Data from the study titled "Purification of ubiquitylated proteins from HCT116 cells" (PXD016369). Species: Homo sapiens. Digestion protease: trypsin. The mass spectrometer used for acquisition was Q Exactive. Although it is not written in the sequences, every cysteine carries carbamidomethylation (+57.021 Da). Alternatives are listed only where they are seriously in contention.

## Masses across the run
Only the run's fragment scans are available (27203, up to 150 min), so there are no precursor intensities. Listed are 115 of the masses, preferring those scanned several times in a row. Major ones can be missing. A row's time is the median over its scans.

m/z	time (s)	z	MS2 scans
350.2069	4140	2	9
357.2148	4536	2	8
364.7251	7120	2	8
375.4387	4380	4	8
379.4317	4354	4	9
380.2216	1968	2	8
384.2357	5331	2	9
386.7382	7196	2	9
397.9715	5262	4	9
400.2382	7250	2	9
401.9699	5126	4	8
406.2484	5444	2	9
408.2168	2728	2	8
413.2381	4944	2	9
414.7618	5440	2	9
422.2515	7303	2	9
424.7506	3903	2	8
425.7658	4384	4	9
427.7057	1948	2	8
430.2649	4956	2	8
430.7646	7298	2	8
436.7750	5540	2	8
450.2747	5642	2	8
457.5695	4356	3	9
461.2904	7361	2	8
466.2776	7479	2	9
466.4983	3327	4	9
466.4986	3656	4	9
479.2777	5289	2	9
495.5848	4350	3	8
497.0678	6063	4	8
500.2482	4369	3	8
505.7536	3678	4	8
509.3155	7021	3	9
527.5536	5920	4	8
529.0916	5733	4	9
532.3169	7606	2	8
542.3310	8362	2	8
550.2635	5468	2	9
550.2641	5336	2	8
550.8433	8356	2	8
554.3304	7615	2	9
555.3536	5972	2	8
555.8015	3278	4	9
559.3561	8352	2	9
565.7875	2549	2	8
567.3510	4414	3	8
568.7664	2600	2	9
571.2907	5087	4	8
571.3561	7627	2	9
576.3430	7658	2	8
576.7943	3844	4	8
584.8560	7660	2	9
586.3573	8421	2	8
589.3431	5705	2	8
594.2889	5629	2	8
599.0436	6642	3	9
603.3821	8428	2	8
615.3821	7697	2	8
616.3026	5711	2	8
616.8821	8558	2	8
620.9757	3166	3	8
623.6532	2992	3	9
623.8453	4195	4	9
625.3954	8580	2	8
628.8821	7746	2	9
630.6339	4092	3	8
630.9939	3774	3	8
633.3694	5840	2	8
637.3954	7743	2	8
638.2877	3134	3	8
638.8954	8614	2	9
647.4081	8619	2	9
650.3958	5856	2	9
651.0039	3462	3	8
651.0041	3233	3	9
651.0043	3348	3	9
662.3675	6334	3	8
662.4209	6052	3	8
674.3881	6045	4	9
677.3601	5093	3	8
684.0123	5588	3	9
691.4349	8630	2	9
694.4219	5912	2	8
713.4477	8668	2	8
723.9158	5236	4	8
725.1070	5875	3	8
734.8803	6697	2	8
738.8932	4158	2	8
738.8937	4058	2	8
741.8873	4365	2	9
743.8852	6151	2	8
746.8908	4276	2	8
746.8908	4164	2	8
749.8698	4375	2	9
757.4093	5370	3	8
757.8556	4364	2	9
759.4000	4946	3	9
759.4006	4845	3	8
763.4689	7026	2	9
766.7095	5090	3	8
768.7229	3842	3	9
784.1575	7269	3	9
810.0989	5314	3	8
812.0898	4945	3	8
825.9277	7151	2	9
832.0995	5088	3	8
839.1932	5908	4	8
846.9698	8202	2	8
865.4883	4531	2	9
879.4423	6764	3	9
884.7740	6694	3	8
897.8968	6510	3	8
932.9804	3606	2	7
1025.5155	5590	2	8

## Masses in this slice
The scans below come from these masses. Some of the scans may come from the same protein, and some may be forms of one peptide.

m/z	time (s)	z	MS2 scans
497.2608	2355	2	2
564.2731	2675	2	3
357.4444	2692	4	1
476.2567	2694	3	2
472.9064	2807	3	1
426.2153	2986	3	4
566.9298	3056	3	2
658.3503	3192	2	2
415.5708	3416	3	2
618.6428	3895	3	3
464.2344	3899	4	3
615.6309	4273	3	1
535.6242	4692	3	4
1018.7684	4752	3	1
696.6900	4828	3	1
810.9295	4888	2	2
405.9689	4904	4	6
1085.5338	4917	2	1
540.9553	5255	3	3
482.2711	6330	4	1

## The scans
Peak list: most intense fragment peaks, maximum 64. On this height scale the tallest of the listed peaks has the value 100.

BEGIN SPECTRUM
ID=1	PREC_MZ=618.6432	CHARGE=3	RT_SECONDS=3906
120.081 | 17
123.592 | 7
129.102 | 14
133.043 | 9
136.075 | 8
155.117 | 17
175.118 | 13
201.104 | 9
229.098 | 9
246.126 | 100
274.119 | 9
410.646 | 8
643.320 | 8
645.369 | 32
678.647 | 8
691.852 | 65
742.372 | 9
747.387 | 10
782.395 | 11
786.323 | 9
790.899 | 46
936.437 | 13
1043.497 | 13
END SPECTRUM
Possible identities:
1. CLPTPK[GG]CHTPPLYR [99%]
Source protein: Large ribosomal subunit protein eL20 (RPL18A, Q02543)
Annotated peaks: a1 133.04, Y immonium 136.08, y1 175.12, a2 246.13, b2 274.12, y9^2+ 643.32, y5 645.37, y10^2+ 691.85, y11^2+ 742.37, y12-NH3^2+ 782.40, y12^2+ 790.90, y8 1043.50

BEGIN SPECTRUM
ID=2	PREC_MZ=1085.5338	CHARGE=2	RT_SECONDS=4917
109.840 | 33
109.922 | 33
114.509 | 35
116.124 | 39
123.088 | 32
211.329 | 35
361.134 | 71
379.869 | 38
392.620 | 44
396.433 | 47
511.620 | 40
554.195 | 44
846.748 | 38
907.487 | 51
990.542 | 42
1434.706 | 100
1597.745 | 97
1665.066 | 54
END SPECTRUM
Possible identities:
1. SSGEIVYCGQVFEK[GG]SPLR [60%]
Source protein: Large ribosomal subunit protein eL20 (RPL18A, Q02543), if the peptide is right
Annotated peaks: b4 361.13, y7 990.54, y11 1434.71

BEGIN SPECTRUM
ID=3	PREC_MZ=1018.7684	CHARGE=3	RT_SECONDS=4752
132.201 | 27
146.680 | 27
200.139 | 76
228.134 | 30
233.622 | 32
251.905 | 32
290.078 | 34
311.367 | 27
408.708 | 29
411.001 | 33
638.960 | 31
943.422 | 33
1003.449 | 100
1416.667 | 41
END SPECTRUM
Possible identities:
1. NICEGGEEMDNK[GG]FGVEQPEGDEDLTK [60%]
Source protein: DNA-directed RNA polymerase II subunit RPB1 (POLR2A, P24928), if the peptide is right
Annotated peaks: a2 200.14, b2 228.13, y9 1003.45, y13 1416.67

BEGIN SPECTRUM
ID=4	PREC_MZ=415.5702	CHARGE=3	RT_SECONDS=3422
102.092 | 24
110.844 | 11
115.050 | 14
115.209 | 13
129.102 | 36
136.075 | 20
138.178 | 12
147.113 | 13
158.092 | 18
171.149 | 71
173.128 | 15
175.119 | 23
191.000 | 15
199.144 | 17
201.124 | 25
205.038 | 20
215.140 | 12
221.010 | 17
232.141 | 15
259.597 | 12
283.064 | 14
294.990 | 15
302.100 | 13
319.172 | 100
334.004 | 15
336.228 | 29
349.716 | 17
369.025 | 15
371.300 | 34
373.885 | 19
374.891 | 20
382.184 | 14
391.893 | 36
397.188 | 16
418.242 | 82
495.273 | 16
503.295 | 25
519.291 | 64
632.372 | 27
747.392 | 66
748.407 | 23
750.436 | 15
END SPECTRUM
Possible identities:
1. VVGK[GG]DLTVSGR [99%]
Source protein: EKC/KEOPS complex subunit LAGE3 (LAGE3, Q14657)
Annotated peaks: y1-NH3 158.09, a2 171.15, int. TV-CO 173.13, y1 175.12, b2 199.14, int. TV 201.12, int. LT 215.14, y2 232.14, y3 319.17, y4 418.24, y8^2+ 495.27, y5 519.29, y6 632.37, y7 747.39

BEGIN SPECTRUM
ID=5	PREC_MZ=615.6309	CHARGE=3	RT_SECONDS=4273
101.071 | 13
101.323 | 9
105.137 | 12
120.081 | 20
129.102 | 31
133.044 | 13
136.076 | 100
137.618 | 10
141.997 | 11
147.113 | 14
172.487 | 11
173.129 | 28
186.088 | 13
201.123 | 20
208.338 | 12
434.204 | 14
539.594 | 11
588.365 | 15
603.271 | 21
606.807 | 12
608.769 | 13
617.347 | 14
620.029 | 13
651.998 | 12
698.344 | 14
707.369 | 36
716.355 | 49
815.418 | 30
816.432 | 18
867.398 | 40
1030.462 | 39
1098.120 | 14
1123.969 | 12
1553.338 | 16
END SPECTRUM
Possible identities:
1. K[GG]SSGEIVYCGQVFEK [90%]
Source protein: Large ribosomal subunit protein eL20 (RPL18A, Q02543)
Annotated peaks: Q immonium 101.07, F immonium 120.08, y1-H2O 129.10, C(cam) immonium 133.04, Y immonium 136.08, y1 147.11, int. GQ 186.09, y7^2+ 434.20, b5 603.27, b6-H2O 698.34, y6 707.37, b6 716.36, b7 815.42, y7 867.40, y8 1030.46

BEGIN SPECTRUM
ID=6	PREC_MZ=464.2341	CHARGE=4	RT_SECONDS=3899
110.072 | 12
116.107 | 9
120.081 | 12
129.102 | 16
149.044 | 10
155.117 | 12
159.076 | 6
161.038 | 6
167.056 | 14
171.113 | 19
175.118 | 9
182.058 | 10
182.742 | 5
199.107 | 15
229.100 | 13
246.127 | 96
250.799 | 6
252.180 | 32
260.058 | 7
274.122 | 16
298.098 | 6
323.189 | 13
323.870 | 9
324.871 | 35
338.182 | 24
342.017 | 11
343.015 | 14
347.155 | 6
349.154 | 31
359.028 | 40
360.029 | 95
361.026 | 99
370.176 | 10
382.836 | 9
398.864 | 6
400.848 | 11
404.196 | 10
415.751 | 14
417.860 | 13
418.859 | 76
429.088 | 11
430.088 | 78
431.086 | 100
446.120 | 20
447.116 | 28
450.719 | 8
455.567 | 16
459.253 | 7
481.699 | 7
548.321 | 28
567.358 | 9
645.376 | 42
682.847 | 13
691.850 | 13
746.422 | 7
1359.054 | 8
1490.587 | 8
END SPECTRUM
The same neutral mass as scan 1, at another charge and at about the same time. Recurring here: that scan's b2, y1, y5 and y10^2+.
Possible identities:
1. CLPTPK[GG]CHTPPLYR [99%]
Source protein: Large ribosomal subunit protein eL20 (RPL18A, Q02543)
Annotated peaks: H immonium 110.07, y1 175.12, a2 246.13, b2 274.12, y5^2+ 323.19, y2 338.18, b8^3+ 370.18, y4 548.32, y5 645.38, y10-H2O^2+ 682.85, y10^2+ 691.85, y6 746.42

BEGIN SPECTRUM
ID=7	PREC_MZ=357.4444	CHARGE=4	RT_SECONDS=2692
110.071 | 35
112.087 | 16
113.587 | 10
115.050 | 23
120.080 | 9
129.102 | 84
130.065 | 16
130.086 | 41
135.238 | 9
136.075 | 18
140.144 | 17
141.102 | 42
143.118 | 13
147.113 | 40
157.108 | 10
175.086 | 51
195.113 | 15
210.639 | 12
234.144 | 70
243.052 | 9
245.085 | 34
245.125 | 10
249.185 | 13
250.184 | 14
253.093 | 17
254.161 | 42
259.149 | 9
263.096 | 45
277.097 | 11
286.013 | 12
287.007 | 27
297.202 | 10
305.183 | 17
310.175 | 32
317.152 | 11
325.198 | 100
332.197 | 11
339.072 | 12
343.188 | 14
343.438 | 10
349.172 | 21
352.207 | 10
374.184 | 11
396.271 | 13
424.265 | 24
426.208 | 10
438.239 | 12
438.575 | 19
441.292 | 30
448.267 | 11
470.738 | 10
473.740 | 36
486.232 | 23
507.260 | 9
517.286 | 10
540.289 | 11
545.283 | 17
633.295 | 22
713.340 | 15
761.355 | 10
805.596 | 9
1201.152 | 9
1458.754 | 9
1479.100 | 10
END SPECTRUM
Possible identities:
1. RPAVK[GG]QFHDSK [99%]
Source protein: Large ribosomal subunit protein eL20 (RPL18A, Q02543)
Annotated peaks: H immonium 110.07, R-NH3 immonium 112.09, F immonium 120.08, y1-H2O 129.10, y1-NH3 130.09, y1 147.11, y3^2+ 175.09, y2 234.14, b2 254.16, a3 297.20, y5^2+ 317.15, b3 325.20, y3 349.17, a4 396.27, b4 424.27, y4 486.23, y5 633.30, y6 761.36

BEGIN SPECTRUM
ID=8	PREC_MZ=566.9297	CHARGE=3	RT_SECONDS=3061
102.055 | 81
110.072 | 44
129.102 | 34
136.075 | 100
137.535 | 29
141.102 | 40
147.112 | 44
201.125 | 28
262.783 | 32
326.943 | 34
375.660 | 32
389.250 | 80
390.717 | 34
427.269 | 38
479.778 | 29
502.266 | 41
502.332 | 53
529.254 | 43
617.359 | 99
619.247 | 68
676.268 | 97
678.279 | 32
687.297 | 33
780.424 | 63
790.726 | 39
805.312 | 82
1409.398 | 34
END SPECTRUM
Possible identities:
1. M[Oxidation]RAEDGENYDIK[GG]K [99%]
Source protein: Tubulin-specific chaperone A (TBCA, O75347)
Annotated peaks: E immonium 102.06, y1-H2O 129.10, Y immonium 136.08, y1 147.11, y2 389.25, y5^2+ 390.72, y3 502.33, y4 617.36, b5 619.25, b6 676.27, y5 780.42, b7 805.31

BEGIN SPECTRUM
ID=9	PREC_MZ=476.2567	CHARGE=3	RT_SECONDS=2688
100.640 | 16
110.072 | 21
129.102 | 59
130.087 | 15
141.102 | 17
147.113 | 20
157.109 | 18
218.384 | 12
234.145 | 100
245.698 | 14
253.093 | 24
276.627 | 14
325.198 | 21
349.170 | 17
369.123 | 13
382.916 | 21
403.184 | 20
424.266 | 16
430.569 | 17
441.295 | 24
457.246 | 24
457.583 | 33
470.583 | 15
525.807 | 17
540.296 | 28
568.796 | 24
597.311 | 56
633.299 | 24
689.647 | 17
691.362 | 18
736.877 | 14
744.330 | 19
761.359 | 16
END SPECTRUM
Same neutral mass as scan 7, in a different charge state and at about the same time. Recurring here: scan 7's b3, b4, y1, y2, y3, y5 and y6.
Possible identities:
1. RPAVK[GG]QFHDSK [99%]
Source protein: Large ribosomal subunit protein eL20 (RPL18A, Q02543)
Annotated peaks: H immonium 110.07, y1-H2O 129.10, y1-NH3 130.09, y1 147.11, y2 234.15, int. HD 253.09, b3 325.20, y3 349.17, b4 424.27, precursor-NH3^3+ 470.58, b9^2+ 597.31, y5 633.30, y6-NH3 744.33, y6 761.36

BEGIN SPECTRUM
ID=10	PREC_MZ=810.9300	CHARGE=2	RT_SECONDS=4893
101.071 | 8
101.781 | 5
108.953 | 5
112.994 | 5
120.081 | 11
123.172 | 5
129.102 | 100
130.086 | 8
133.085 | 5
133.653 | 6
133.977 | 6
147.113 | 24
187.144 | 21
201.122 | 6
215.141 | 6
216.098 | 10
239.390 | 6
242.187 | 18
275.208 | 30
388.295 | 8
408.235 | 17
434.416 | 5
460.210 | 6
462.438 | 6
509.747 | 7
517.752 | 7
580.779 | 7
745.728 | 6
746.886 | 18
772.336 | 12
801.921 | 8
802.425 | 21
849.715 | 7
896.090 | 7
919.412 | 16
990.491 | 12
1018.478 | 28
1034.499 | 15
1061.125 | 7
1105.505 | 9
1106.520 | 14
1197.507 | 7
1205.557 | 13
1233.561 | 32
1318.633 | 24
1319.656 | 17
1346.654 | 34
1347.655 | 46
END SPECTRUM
Possible identities:
1. SRFW[Dioxidation]YFVSQLKK [85%]
Source protein: Large ribosomal subunit protein eL20 (RPL18A, Q02543)
Annotated peaks: Q immonium 101.07, F immonium 120.08, y1-H2O 129.10, y1-NH3 130.09, y1 147.11, y2 275.21, y3 388.30, b6^2+ 460.21, b7^2+ 509.75, b5 772.34, precursor-H2O^2+ 801.92, precursor-NH3^2+ 802.43, b6 919.41, b7 1018.48, b8 1105.51, b9 1233.56, b10 1346.65, b10 iso1 1347.66

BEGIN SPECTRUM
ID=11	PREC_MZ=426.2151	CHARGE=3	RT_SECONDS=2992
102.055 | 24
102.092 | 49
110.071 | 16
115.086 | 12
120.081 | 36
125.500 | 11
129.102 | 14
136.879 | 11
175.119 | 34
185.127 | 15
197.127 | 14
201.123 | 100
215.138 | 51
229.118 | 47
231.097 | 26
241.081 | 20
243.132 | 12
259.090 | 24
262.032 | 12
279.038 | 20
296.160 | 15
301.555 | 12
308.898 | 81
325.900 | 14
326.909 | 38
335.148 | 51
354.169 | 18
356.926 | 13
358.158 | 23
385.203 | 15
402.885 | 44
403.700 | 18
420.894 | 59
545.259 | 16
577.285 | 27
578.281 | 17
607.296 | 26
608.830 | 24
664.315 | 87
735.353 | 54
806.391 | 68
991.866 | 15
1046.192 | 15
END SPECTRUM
Possible identities:
1. VEEIAASK[GG]CR [99%]
Source protein: Large ribosomal subunit protein eL20 (RPL18A, Q02543)
Annotated peaks: E immonium 102.06, y1 175.12, a2 201.12, b2 229.12, y2 335.15, b3 358.16, y6^2+ 403.70, y3 577.29, y4 664.32, y5 735.35, y6 806.39

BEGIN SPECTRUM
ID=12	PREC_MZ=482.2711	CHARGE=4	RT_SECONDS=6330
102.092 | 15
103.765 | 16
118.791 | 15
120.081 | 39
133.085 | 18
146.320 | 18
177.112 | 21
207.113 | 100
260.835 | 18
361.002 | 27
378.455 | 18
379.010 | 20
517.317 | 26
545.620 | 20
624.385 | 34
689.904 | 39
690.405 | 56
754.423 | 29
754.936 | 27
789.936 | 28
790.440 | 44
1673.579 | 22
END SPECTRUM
Possible identities:
1. SFIAEMTIYIKQLGRR [90%]
Source protein: ATP-dependent RNA helicase A (DHX9, Q08211)
Annotated peaks: F immonium 120.08, a2 207.11, y8^2+ 517.32, y10^2+ 624.39, y11^2+ 689.90, y11^2+ iso1 690.41, y12^2+ 754.42, y13^2+ 789.94, y13^2+ iso1 790.44

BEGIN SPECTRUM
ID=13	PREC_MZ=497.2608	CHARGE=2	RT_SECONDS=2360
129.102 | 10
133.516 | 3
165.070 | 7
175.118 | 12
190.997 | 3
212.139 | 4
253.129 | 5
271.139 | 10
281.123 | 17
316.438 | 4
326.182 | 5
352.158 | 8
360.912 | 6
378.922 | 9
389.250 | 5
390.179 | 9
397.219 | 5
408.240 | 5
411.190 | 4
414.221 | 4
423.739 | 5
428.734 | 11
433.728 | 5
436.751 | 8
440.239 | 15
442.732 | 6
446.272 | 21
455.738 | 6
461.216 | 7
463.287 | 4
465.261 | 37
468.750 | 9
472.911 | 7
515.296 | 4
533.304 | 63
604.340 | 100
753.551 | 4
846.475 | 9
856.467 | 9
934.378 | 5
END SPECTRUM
Possible identities:
1. M[Oxidation]K[GG]ASGTLR [99%]
Source protein: Large ribosomal subunit protein eL20 (RPL18A, Q02543)
Annotated peaks: y1 175.12, b2-CH4SO 326.18, y3 389.25, b2 390.18, b3-CH4SO 397.22, y7^2+ 423.74, y4 446.27, b3 461.22, precursor-CH4SO^2+ 465.26, y5-H2O 515.30, y5 533.30, y6 604.34, y7 846.48

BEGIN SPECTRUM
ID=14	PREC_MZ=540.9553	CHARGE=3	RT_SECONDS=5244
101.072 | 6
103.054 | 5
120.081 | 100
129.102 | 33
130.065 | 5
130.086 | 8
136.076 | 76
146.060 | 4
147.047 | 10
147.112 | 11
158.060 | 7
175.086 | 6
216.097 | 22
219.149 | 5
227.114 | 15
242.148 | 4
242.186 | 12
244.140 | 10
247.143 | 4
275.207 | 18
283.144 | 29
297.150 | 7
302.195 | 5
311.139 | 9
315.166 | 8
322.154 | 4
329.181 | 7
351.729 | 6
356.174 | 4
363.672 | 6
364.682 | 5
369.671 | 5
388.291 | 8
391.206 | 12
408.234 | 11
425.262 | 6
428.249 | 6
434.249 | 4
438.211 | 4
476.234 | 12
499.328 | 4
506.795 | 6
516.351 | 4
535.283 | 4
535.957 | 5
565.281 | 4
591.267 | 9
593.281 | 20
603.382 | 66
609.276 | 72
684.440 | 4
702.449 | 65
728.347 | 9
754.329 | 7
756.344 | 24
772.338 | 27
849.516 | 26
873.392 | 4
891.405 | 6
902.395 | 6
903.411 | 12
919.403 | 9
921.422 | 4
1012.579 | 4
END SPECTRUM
The same neutral mass as scan 10, at another charge, but 6 min later. The peaks in common include scan 10's b5, b6, y1, y2 and y3.
Possible identities:
1. SRFW[Dioxidation]YFVSQLKK [90%]
Source protein: Large ribosomal subunit protein eL20 (RPL18A, Q02543)
Annotated peaks: Q immonium 101.07, F immonium 120.08, y1-H2O 129.10, y1-NH3 130.09, Y immonium 136.08, y1 147.11, int. SQ 216.10, int. FV-CO 219.15, b2-NH3 227.11, int. QL 242.15, int. LK 242.19, b2 244.14, int. FV 247.14, y2 275.21, int. YF-CO 283.14, y5^2+ 302.20, int. YF 311.14, int. VSQ 315.17, int. SQL 329.18, y6^2+ 351.73, y3 388.29, b3 391.21, y7^2+ 425.26, int. VSQL 428.25, y4-NH3 499.33, y8^2+ 506.80, y4 516.35, precursor-NH3^3+ 535.28, b4-H2O 591.27, y5 603.38, b4 609.28, y6-H2O 684.44, y6 702.45, b5-H2O 754.33, b5 772.34, y7 849.52, b6 919.40, y8 1012.58

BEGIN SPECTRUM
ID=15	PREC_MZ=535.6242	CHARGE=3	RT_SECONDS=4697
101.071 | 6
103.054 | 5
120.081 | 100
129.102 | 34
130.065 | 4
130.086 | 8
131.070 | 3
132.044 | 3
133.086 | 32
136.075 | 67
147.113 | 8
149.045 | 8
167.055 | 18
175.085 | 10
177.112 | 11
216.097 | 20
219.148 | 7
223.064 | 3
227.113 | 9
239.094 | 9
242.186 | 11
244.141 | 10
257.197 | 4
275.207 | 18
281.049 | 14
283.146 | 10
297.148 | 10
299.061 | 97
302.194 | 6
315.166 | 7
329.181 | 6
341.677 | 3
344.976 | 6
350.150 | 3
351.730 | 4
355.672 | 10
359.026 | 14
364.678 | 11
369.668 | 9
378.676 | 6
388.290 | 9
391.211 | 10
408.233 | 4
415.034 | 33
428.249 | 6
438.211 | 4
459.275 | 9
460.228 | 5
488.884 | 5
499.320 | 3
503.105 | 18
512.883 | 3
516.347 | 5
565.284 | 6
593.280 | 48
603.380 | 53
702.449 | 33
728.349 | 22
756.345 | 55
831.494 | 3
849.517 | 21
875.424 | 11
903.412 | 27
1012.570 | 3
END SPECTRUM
Compared with scan 14, the neutral mass is about 15.99 Da lighter. The peaks in common include scan 14's y3, y4, y5, y5^2+, y6, y6^2+, y7 and y8. Moved by the same mass: that scan's b4 to 593.28, b5 to 756.35, b6 to 903.41.
Possible identities:
1. SRFW[Oxidation]YFVSQLKK [90%]
Source protein: Large ribosomal subunit protein eL20 (RPL18A, Q02543)
Annotated peaks: Q immonium 101.07, F immonium 120.08, y1-H2O 129.10, y1-NH3 130.09, Y immonium 136.08, y1 147.11, int. SQ 216.10, b2-NH3 227.11, int. LK 242.19, b2 244.14, y2-H2O 257.20, y2 275.21, b4^2+ 297.15, y5^2+ 302.19, int. VSQ 315.17, int. SQL 329.18, int. FW[Oxidation] 350.15, y6^2+ 351.73, b5-H2O^2+ 369.67, b5^2+ 378.68, y3 388.29, b3 391.21, int. VSQL 428.25, y4-NH3 499.32, y4 516.35, a4 565.28, b4 593.28, y5 603.38, y6 702.45, a5 728.35, b5 756.35, y7 849.52, b6 903.41, y8 1012.57

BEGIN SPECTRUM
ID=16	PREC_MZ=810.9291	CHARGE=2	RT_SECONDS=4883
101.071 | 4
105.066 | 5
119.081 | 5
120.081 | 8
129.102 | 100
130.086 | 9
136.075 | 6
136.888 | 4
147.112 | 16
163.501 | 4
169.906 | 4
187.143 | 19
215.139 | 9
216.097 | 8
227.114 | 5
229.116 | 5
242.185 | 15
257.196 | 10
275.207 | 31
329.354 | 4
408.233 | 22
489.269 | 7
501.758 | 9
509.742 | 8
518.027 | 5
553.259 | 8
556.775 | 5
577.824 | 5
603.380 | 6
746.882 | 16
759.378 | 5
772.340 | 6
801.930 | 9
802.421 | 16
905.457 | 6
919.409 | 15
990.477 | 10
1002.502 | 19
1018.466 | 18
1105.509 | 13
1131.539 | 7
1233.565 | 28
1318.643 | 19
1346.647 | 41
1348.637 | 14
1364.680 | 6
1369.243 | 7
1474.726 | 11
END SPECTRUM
Same neutral mass as scan 14, at another charge, but 6 min earlier. The peaks in common include scan 14's b5, b6, y1, y2 and y5.
Possible identities:
1. SRFW[Dioxidation]YFVSQLKK [85%]
Source protein: Large ribosomal subunit protein eL20 (RPL18A, Q02543)
Annotated peaks: Q immonium 101.07, F immonium 120.08, y1-H2O 129.10, y1-NH3 130.09, Y immonium 136.08, y1 147.11, int. SQ 216.10, b2-NH3 227.11, int. LK 242.19, y2-H2O 257.20, y2 275.21, b7^2+ 509.74, b8^2+ 553.26, y5 603.38, b5 772.34, precursor-H2O^2+ 801.93, precursor-NH3^2+ 802.42, b6 919.41, a7 990.48, b7 1018.47, b8 1105.51, b9 1233.57, b10 1346.65

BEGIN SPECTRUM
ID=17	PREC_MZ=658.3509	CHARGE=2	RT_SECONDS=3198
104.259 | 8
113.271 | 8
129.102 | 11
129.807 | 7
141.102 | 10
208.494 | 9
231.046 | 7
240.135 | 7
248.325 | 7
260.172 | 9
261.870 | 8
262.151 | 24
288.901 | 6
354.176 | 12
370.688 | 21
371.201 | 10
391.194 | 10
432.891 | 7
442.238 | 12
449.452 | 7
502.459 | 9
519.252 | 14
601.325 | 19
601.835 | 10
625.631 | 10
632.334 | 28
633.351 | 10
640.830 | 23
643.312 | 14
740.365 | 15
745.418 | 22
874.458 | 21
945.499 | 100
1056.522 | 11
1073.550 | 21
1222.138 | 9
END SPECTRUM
Possible identities:
1. K[GG]QAEILQESR [99%]
Source protein: Tubulin-specific chaperone A (TBCA, O75347)
Annotated peaks: y2 262.15, b2-NH3 354.18, b2 371.20, y3 391.19, b3 442.24, y4 519.25, y5 632.33, y6 745.42, y7 874.46, y8 945.50, y9-NH3 1056.52, y9 1073.55

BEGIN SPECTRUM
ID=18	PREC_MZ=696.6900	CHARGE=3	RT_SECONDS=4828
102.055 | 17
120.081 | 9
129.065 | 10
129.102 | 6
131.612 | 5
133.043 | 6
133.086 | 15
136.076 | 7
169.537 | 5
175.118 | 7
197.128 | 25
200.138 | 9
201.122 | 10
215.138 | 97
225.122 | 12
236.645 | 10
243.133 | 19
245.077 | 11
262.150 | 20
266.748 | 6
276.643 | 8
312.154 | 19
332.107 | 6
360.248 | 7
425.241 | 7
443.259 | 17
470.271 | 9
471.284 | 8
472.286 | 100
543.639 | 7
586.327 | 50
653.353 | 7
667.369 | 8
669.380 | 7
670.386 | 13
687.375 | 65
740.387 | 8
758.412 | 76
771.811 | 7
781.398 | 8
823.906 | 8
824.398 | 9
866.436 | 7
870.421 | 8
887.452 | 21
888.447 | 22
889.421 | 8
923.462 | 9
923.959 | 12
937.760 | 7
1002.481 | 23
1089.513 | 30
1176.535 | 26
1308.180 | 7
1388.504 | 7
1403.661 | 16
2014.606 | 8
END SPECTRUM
Possible identities:
1. EISLK[GG]NLSSDEATNPISR [99%]
Source protein: FMR1-interacting protein NUFIP2 (NUFIP2, Q7Z417)
Annotated peaks: a1 102.06, y1 175.12, int. IS 201.12, a2 215.14, b2-H2O 225.12, y4^2+ 236.65, b2 243.13, int. DE 245.08, y2 262.15, b3-H2O 312.15, int. SDE 332.11, b4-H2O 425.24, int. SLK[GG] 443.26, int. LK[GG]N 470.27, y4 472.29, y5 586.33, b5-H2O 667.37, y6 687.38, y7 758.41, y8-NH3 870.42, y8 887.45, y16^2+ 923.46, y16^2+ iso1 923.96, y9 1002.48, y10 1089.51, y11 1176.54, y13 1403.66

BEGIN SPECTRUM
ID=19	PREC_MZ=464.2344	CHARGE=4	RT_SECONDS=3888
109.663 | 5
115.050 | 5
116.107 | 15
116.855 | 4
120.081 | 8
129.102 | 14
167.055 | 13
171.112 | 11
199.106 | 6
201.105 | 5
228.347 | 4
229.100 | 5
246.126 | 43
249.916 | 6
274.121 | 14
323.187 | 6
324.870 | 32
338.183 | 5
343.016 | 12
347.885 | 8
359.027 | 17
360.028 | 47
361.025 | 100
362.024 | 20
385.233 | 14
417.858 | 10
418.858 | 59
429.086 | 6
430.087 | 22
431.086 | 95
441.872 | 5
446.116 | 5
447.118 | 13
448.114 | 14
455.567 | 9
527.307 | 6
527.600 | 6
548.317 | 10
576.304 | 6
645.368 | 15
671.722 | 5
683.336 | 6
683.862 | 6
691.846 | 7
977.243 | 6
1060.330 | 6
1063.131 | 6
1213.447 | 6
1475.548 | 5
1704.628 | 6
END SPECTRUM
Same neutral mass as scan 1, in a different charge state and at about the same time. Shared peaks include scan 1's b2, y5 and y10^2+.
Possible identities:
1. CLPTPK[GG]CHTPPLYR [90%]
Source protein: Large ribosomal subunit protein eL20 (RPL18A, Q02543)
Annotated peaks: a2 246.13, b2 274.12, y5^2+ 323.19, y2 338.18, y12^3+ 527.60, y4 548.32, y5 645.37, y10-NH3^2+ 683.34, y10^2+ 691.85

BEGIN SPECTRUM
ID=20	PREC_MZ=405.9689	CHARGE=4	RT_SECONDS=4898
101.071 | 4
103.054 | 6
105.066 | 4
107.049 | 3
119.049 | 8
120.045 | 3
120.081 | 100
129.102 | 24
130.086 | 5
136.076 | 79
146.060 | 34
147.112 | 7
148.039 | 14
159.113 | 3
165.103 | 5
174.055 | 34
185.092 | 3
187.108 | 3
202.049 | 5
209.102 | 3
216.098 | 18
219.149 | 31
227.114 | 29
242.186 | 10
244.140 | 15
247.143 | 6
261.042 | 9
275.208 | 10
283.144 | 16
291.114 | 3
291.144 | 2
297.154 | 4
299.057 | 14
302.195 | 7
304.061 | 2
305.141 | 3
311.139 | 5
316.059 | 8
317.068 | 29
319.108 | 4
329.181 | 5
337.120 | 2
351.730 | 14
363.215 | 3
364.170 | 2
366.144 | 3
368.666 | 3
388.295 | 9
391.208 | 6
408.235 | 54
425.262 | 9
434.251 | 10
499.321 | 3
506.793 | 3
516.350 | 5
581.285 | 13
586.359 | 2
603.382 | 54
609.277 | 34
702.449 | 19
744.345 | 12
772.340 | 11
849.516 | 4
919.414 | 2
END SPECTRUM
Same neutral mass as scan 10, at another charge and at about the same time. Shared peaks include scan 10's b5, b6, y1, y2 and y3.
Possible identities:
1. SRFW[Dioxidation]YFVSQLKK [90%]
Source protein: Large ribosomal subunit protein eL20 (RPL18A, Q02543)
Annotated peaks: Q immonium 101.07, F immonium 120.08, y1-H2O 129.10, y1-NH3 130.09, Y immonium 136.08, y1 147.11, int. VS-CO 159.11, int. VS 187.11, int. SQ 216.10, int. FV-CO 219.15, b2-NH3 227.11, int. LK 242.19, b2 244.14, int. FV 247.14, y2 275.21, int. YF-CO 283.14, y5^2+ 302.20, b4^2+ 305.14, int. YF 311.14, int. SQL 329.18, y6^2+ 351.73, a3 363.22, int. FW[Dioxidation] 366.14, y3 388.30, b3 391.21, y7^2+ 425.26, y4-NH3 499.32, y8^2+ 506.79, y4 516.35, a4 581.29, y5-NH3 586.36, y5 603.38, b4 609.28, y6 702.45, a5 744.35, b5 772.34, y7 849.52, b6 919.41

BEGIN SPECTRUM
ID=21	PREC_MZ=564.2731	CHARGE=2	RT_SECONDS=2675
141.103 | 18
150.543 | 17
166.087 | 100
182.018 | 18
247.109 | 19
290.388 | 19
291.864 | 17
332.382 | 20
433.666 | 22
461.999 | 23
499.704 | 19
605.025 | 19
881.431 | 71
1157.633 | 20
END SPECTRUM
Possible identities:
1. VM[Oxidation]YEK[GG]EAK [50%]
2. VM[Oxidation]YEKEAK[GG] [10%]
Source protein: Tubulin-specific chaperone A (TBCA, O75347), if the peptide is right
Annotated peaks under the best match: b2 247.11, y6 881.43

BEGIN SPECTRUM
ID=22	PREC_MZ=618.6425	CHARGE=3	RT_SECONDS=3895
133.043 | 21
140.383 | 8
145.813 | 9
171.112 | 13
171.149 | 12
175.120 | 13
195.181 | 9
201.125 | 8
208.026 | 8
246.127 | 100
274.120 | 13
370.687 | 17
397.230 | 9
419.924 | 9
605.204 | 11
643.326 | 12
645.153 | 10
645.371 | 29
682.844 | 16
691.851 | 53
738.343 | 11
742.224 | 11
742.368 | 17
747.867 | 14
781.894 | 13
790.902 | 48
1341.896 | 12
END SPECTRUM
Same neutral mass as scan 6, at another charge and at about the same time. The peaks in common include that scan's b2, y1, y5 and y10^2+.
Possible identities:
1. CLPTPK[GG]CHTPPLYR [90%]
Source protein: Large ribosomal subunit protein eL20 (RPL18A, Q02543)
Annotated peaks: a1 133.04, y1 175.12, a2 246.13, b2 274.12, y9^2+ 643.33, y5 645.37, y10-H2O^2+ 682.84, y10^2+ 691.85, y11^2+ 742.37, y12-H2O^2+ 781.89, y12^2+ 790.90

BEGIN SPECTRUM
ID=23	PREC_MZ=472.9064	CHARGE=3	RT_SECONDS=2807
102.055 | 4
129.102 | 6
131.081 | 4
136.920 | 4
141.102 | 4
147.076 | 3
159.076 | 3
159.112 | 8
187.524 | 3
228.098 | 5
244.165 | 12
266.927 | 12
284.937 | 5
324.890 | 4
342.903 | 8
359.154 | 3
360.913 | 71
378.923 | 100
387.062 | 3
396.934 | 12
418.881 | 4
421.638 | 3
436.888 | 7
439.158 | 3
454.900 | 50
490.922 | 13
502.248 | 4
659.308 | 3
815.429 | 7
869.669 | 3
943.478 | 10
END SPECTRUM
Possible identities:
1. VSSAEGAAK[GG]EEPK [90%]
Source protein: Non-histone chromosomal protein HMG-14 (HMGN1, P05114)
Annotated peaks: E immonium 102.06, y1-H2O 129.10, a2 159.11, y2 244.17, y4 502.25, y12^2+ 659.31, y6 815.43, y8 943.48

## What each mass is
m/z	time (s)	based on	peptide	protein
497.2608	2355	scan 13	M[Oxidation]K[GG]ASGTLR	RPL18A
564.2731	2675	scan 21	VM[Oxidation]YEK[GG]EAK (only a guess)	TBCA, if the peptide is right
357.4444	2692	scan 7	RPAVK[GG]QFHDSK	RPL18A
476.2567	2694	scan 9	RPAVK[GG]QFHDSK	RPL18A
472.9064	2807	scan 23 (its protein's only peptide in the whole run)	VSSAEGAAK[GG]EEPK	HMGN1 (rests on one peptide)
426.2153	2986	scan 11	VEEIAASK[GG]CR	RPL18A
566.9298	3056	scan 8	M[Oxidation]RAEDGENYDIK[GG]K	TBCA
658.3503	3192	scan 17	K[GG]QAEILQESR	TBCA
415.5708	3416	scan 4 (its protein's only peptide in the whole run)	VVGK[GG]DLTVSGR	LAGE3 (rests on one peptide)
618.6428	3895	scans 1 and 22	CLPTPK[GG]CHTPPLYR	RPL18A
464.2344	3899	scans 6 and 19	CLPTPK[GG]CHTPPLYR	RPL18A
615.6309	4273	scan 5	K[GG]SSGEIVYCGQVFEK	RPL18A
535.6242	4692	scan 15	SRFW[Oxidation]YFVSQLKK	RPL18A
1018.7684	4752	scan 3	NICEGGEEMDNK[GG]FGVEQPEGDEDLTK (uncertain)	POLR2A, if the peptide is right
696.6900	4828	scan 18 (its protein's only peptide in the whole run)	EISLK[GG]NLSSDEATNPISR	NUFIP2 (rests on one peptide)
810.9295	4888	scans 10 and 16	SRFW[Dioxidation]YFVSQLKK	RPL18A
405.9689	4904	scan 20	SRFW[Dioxidation]YFVSQLKK	RPL18A
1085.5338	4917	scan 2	SSGEIVYCGQVFEK[GG]SPLR (uncertain)	RPL18A, if the peptide is right
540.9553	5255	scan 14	SRFW[Dioxidation]YFVSQLKK	RPL18A
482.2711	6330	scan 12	SFIAEMTIYIKQLGRR	DHX9

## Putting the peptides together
- Scans 1, 5, 6, 7, 9, 10, 11, 13, 14, 15, 16, 19, 20 and 22: 6 peptides of Large ribosomal subunit protein eL20 (RPL18A, Q02543). These scans cover residues 1-8, 16-29, 42-53, 56-70 and 129-149 of its 176 residues. Scan 2 may belong here too.
- Scans 8 and 17: 2 peptides of Tubulin-specific chaperone A (TBCA, O75347). These scans cover residues 40-61 of its 108 residues. Scan 21 may belong here too.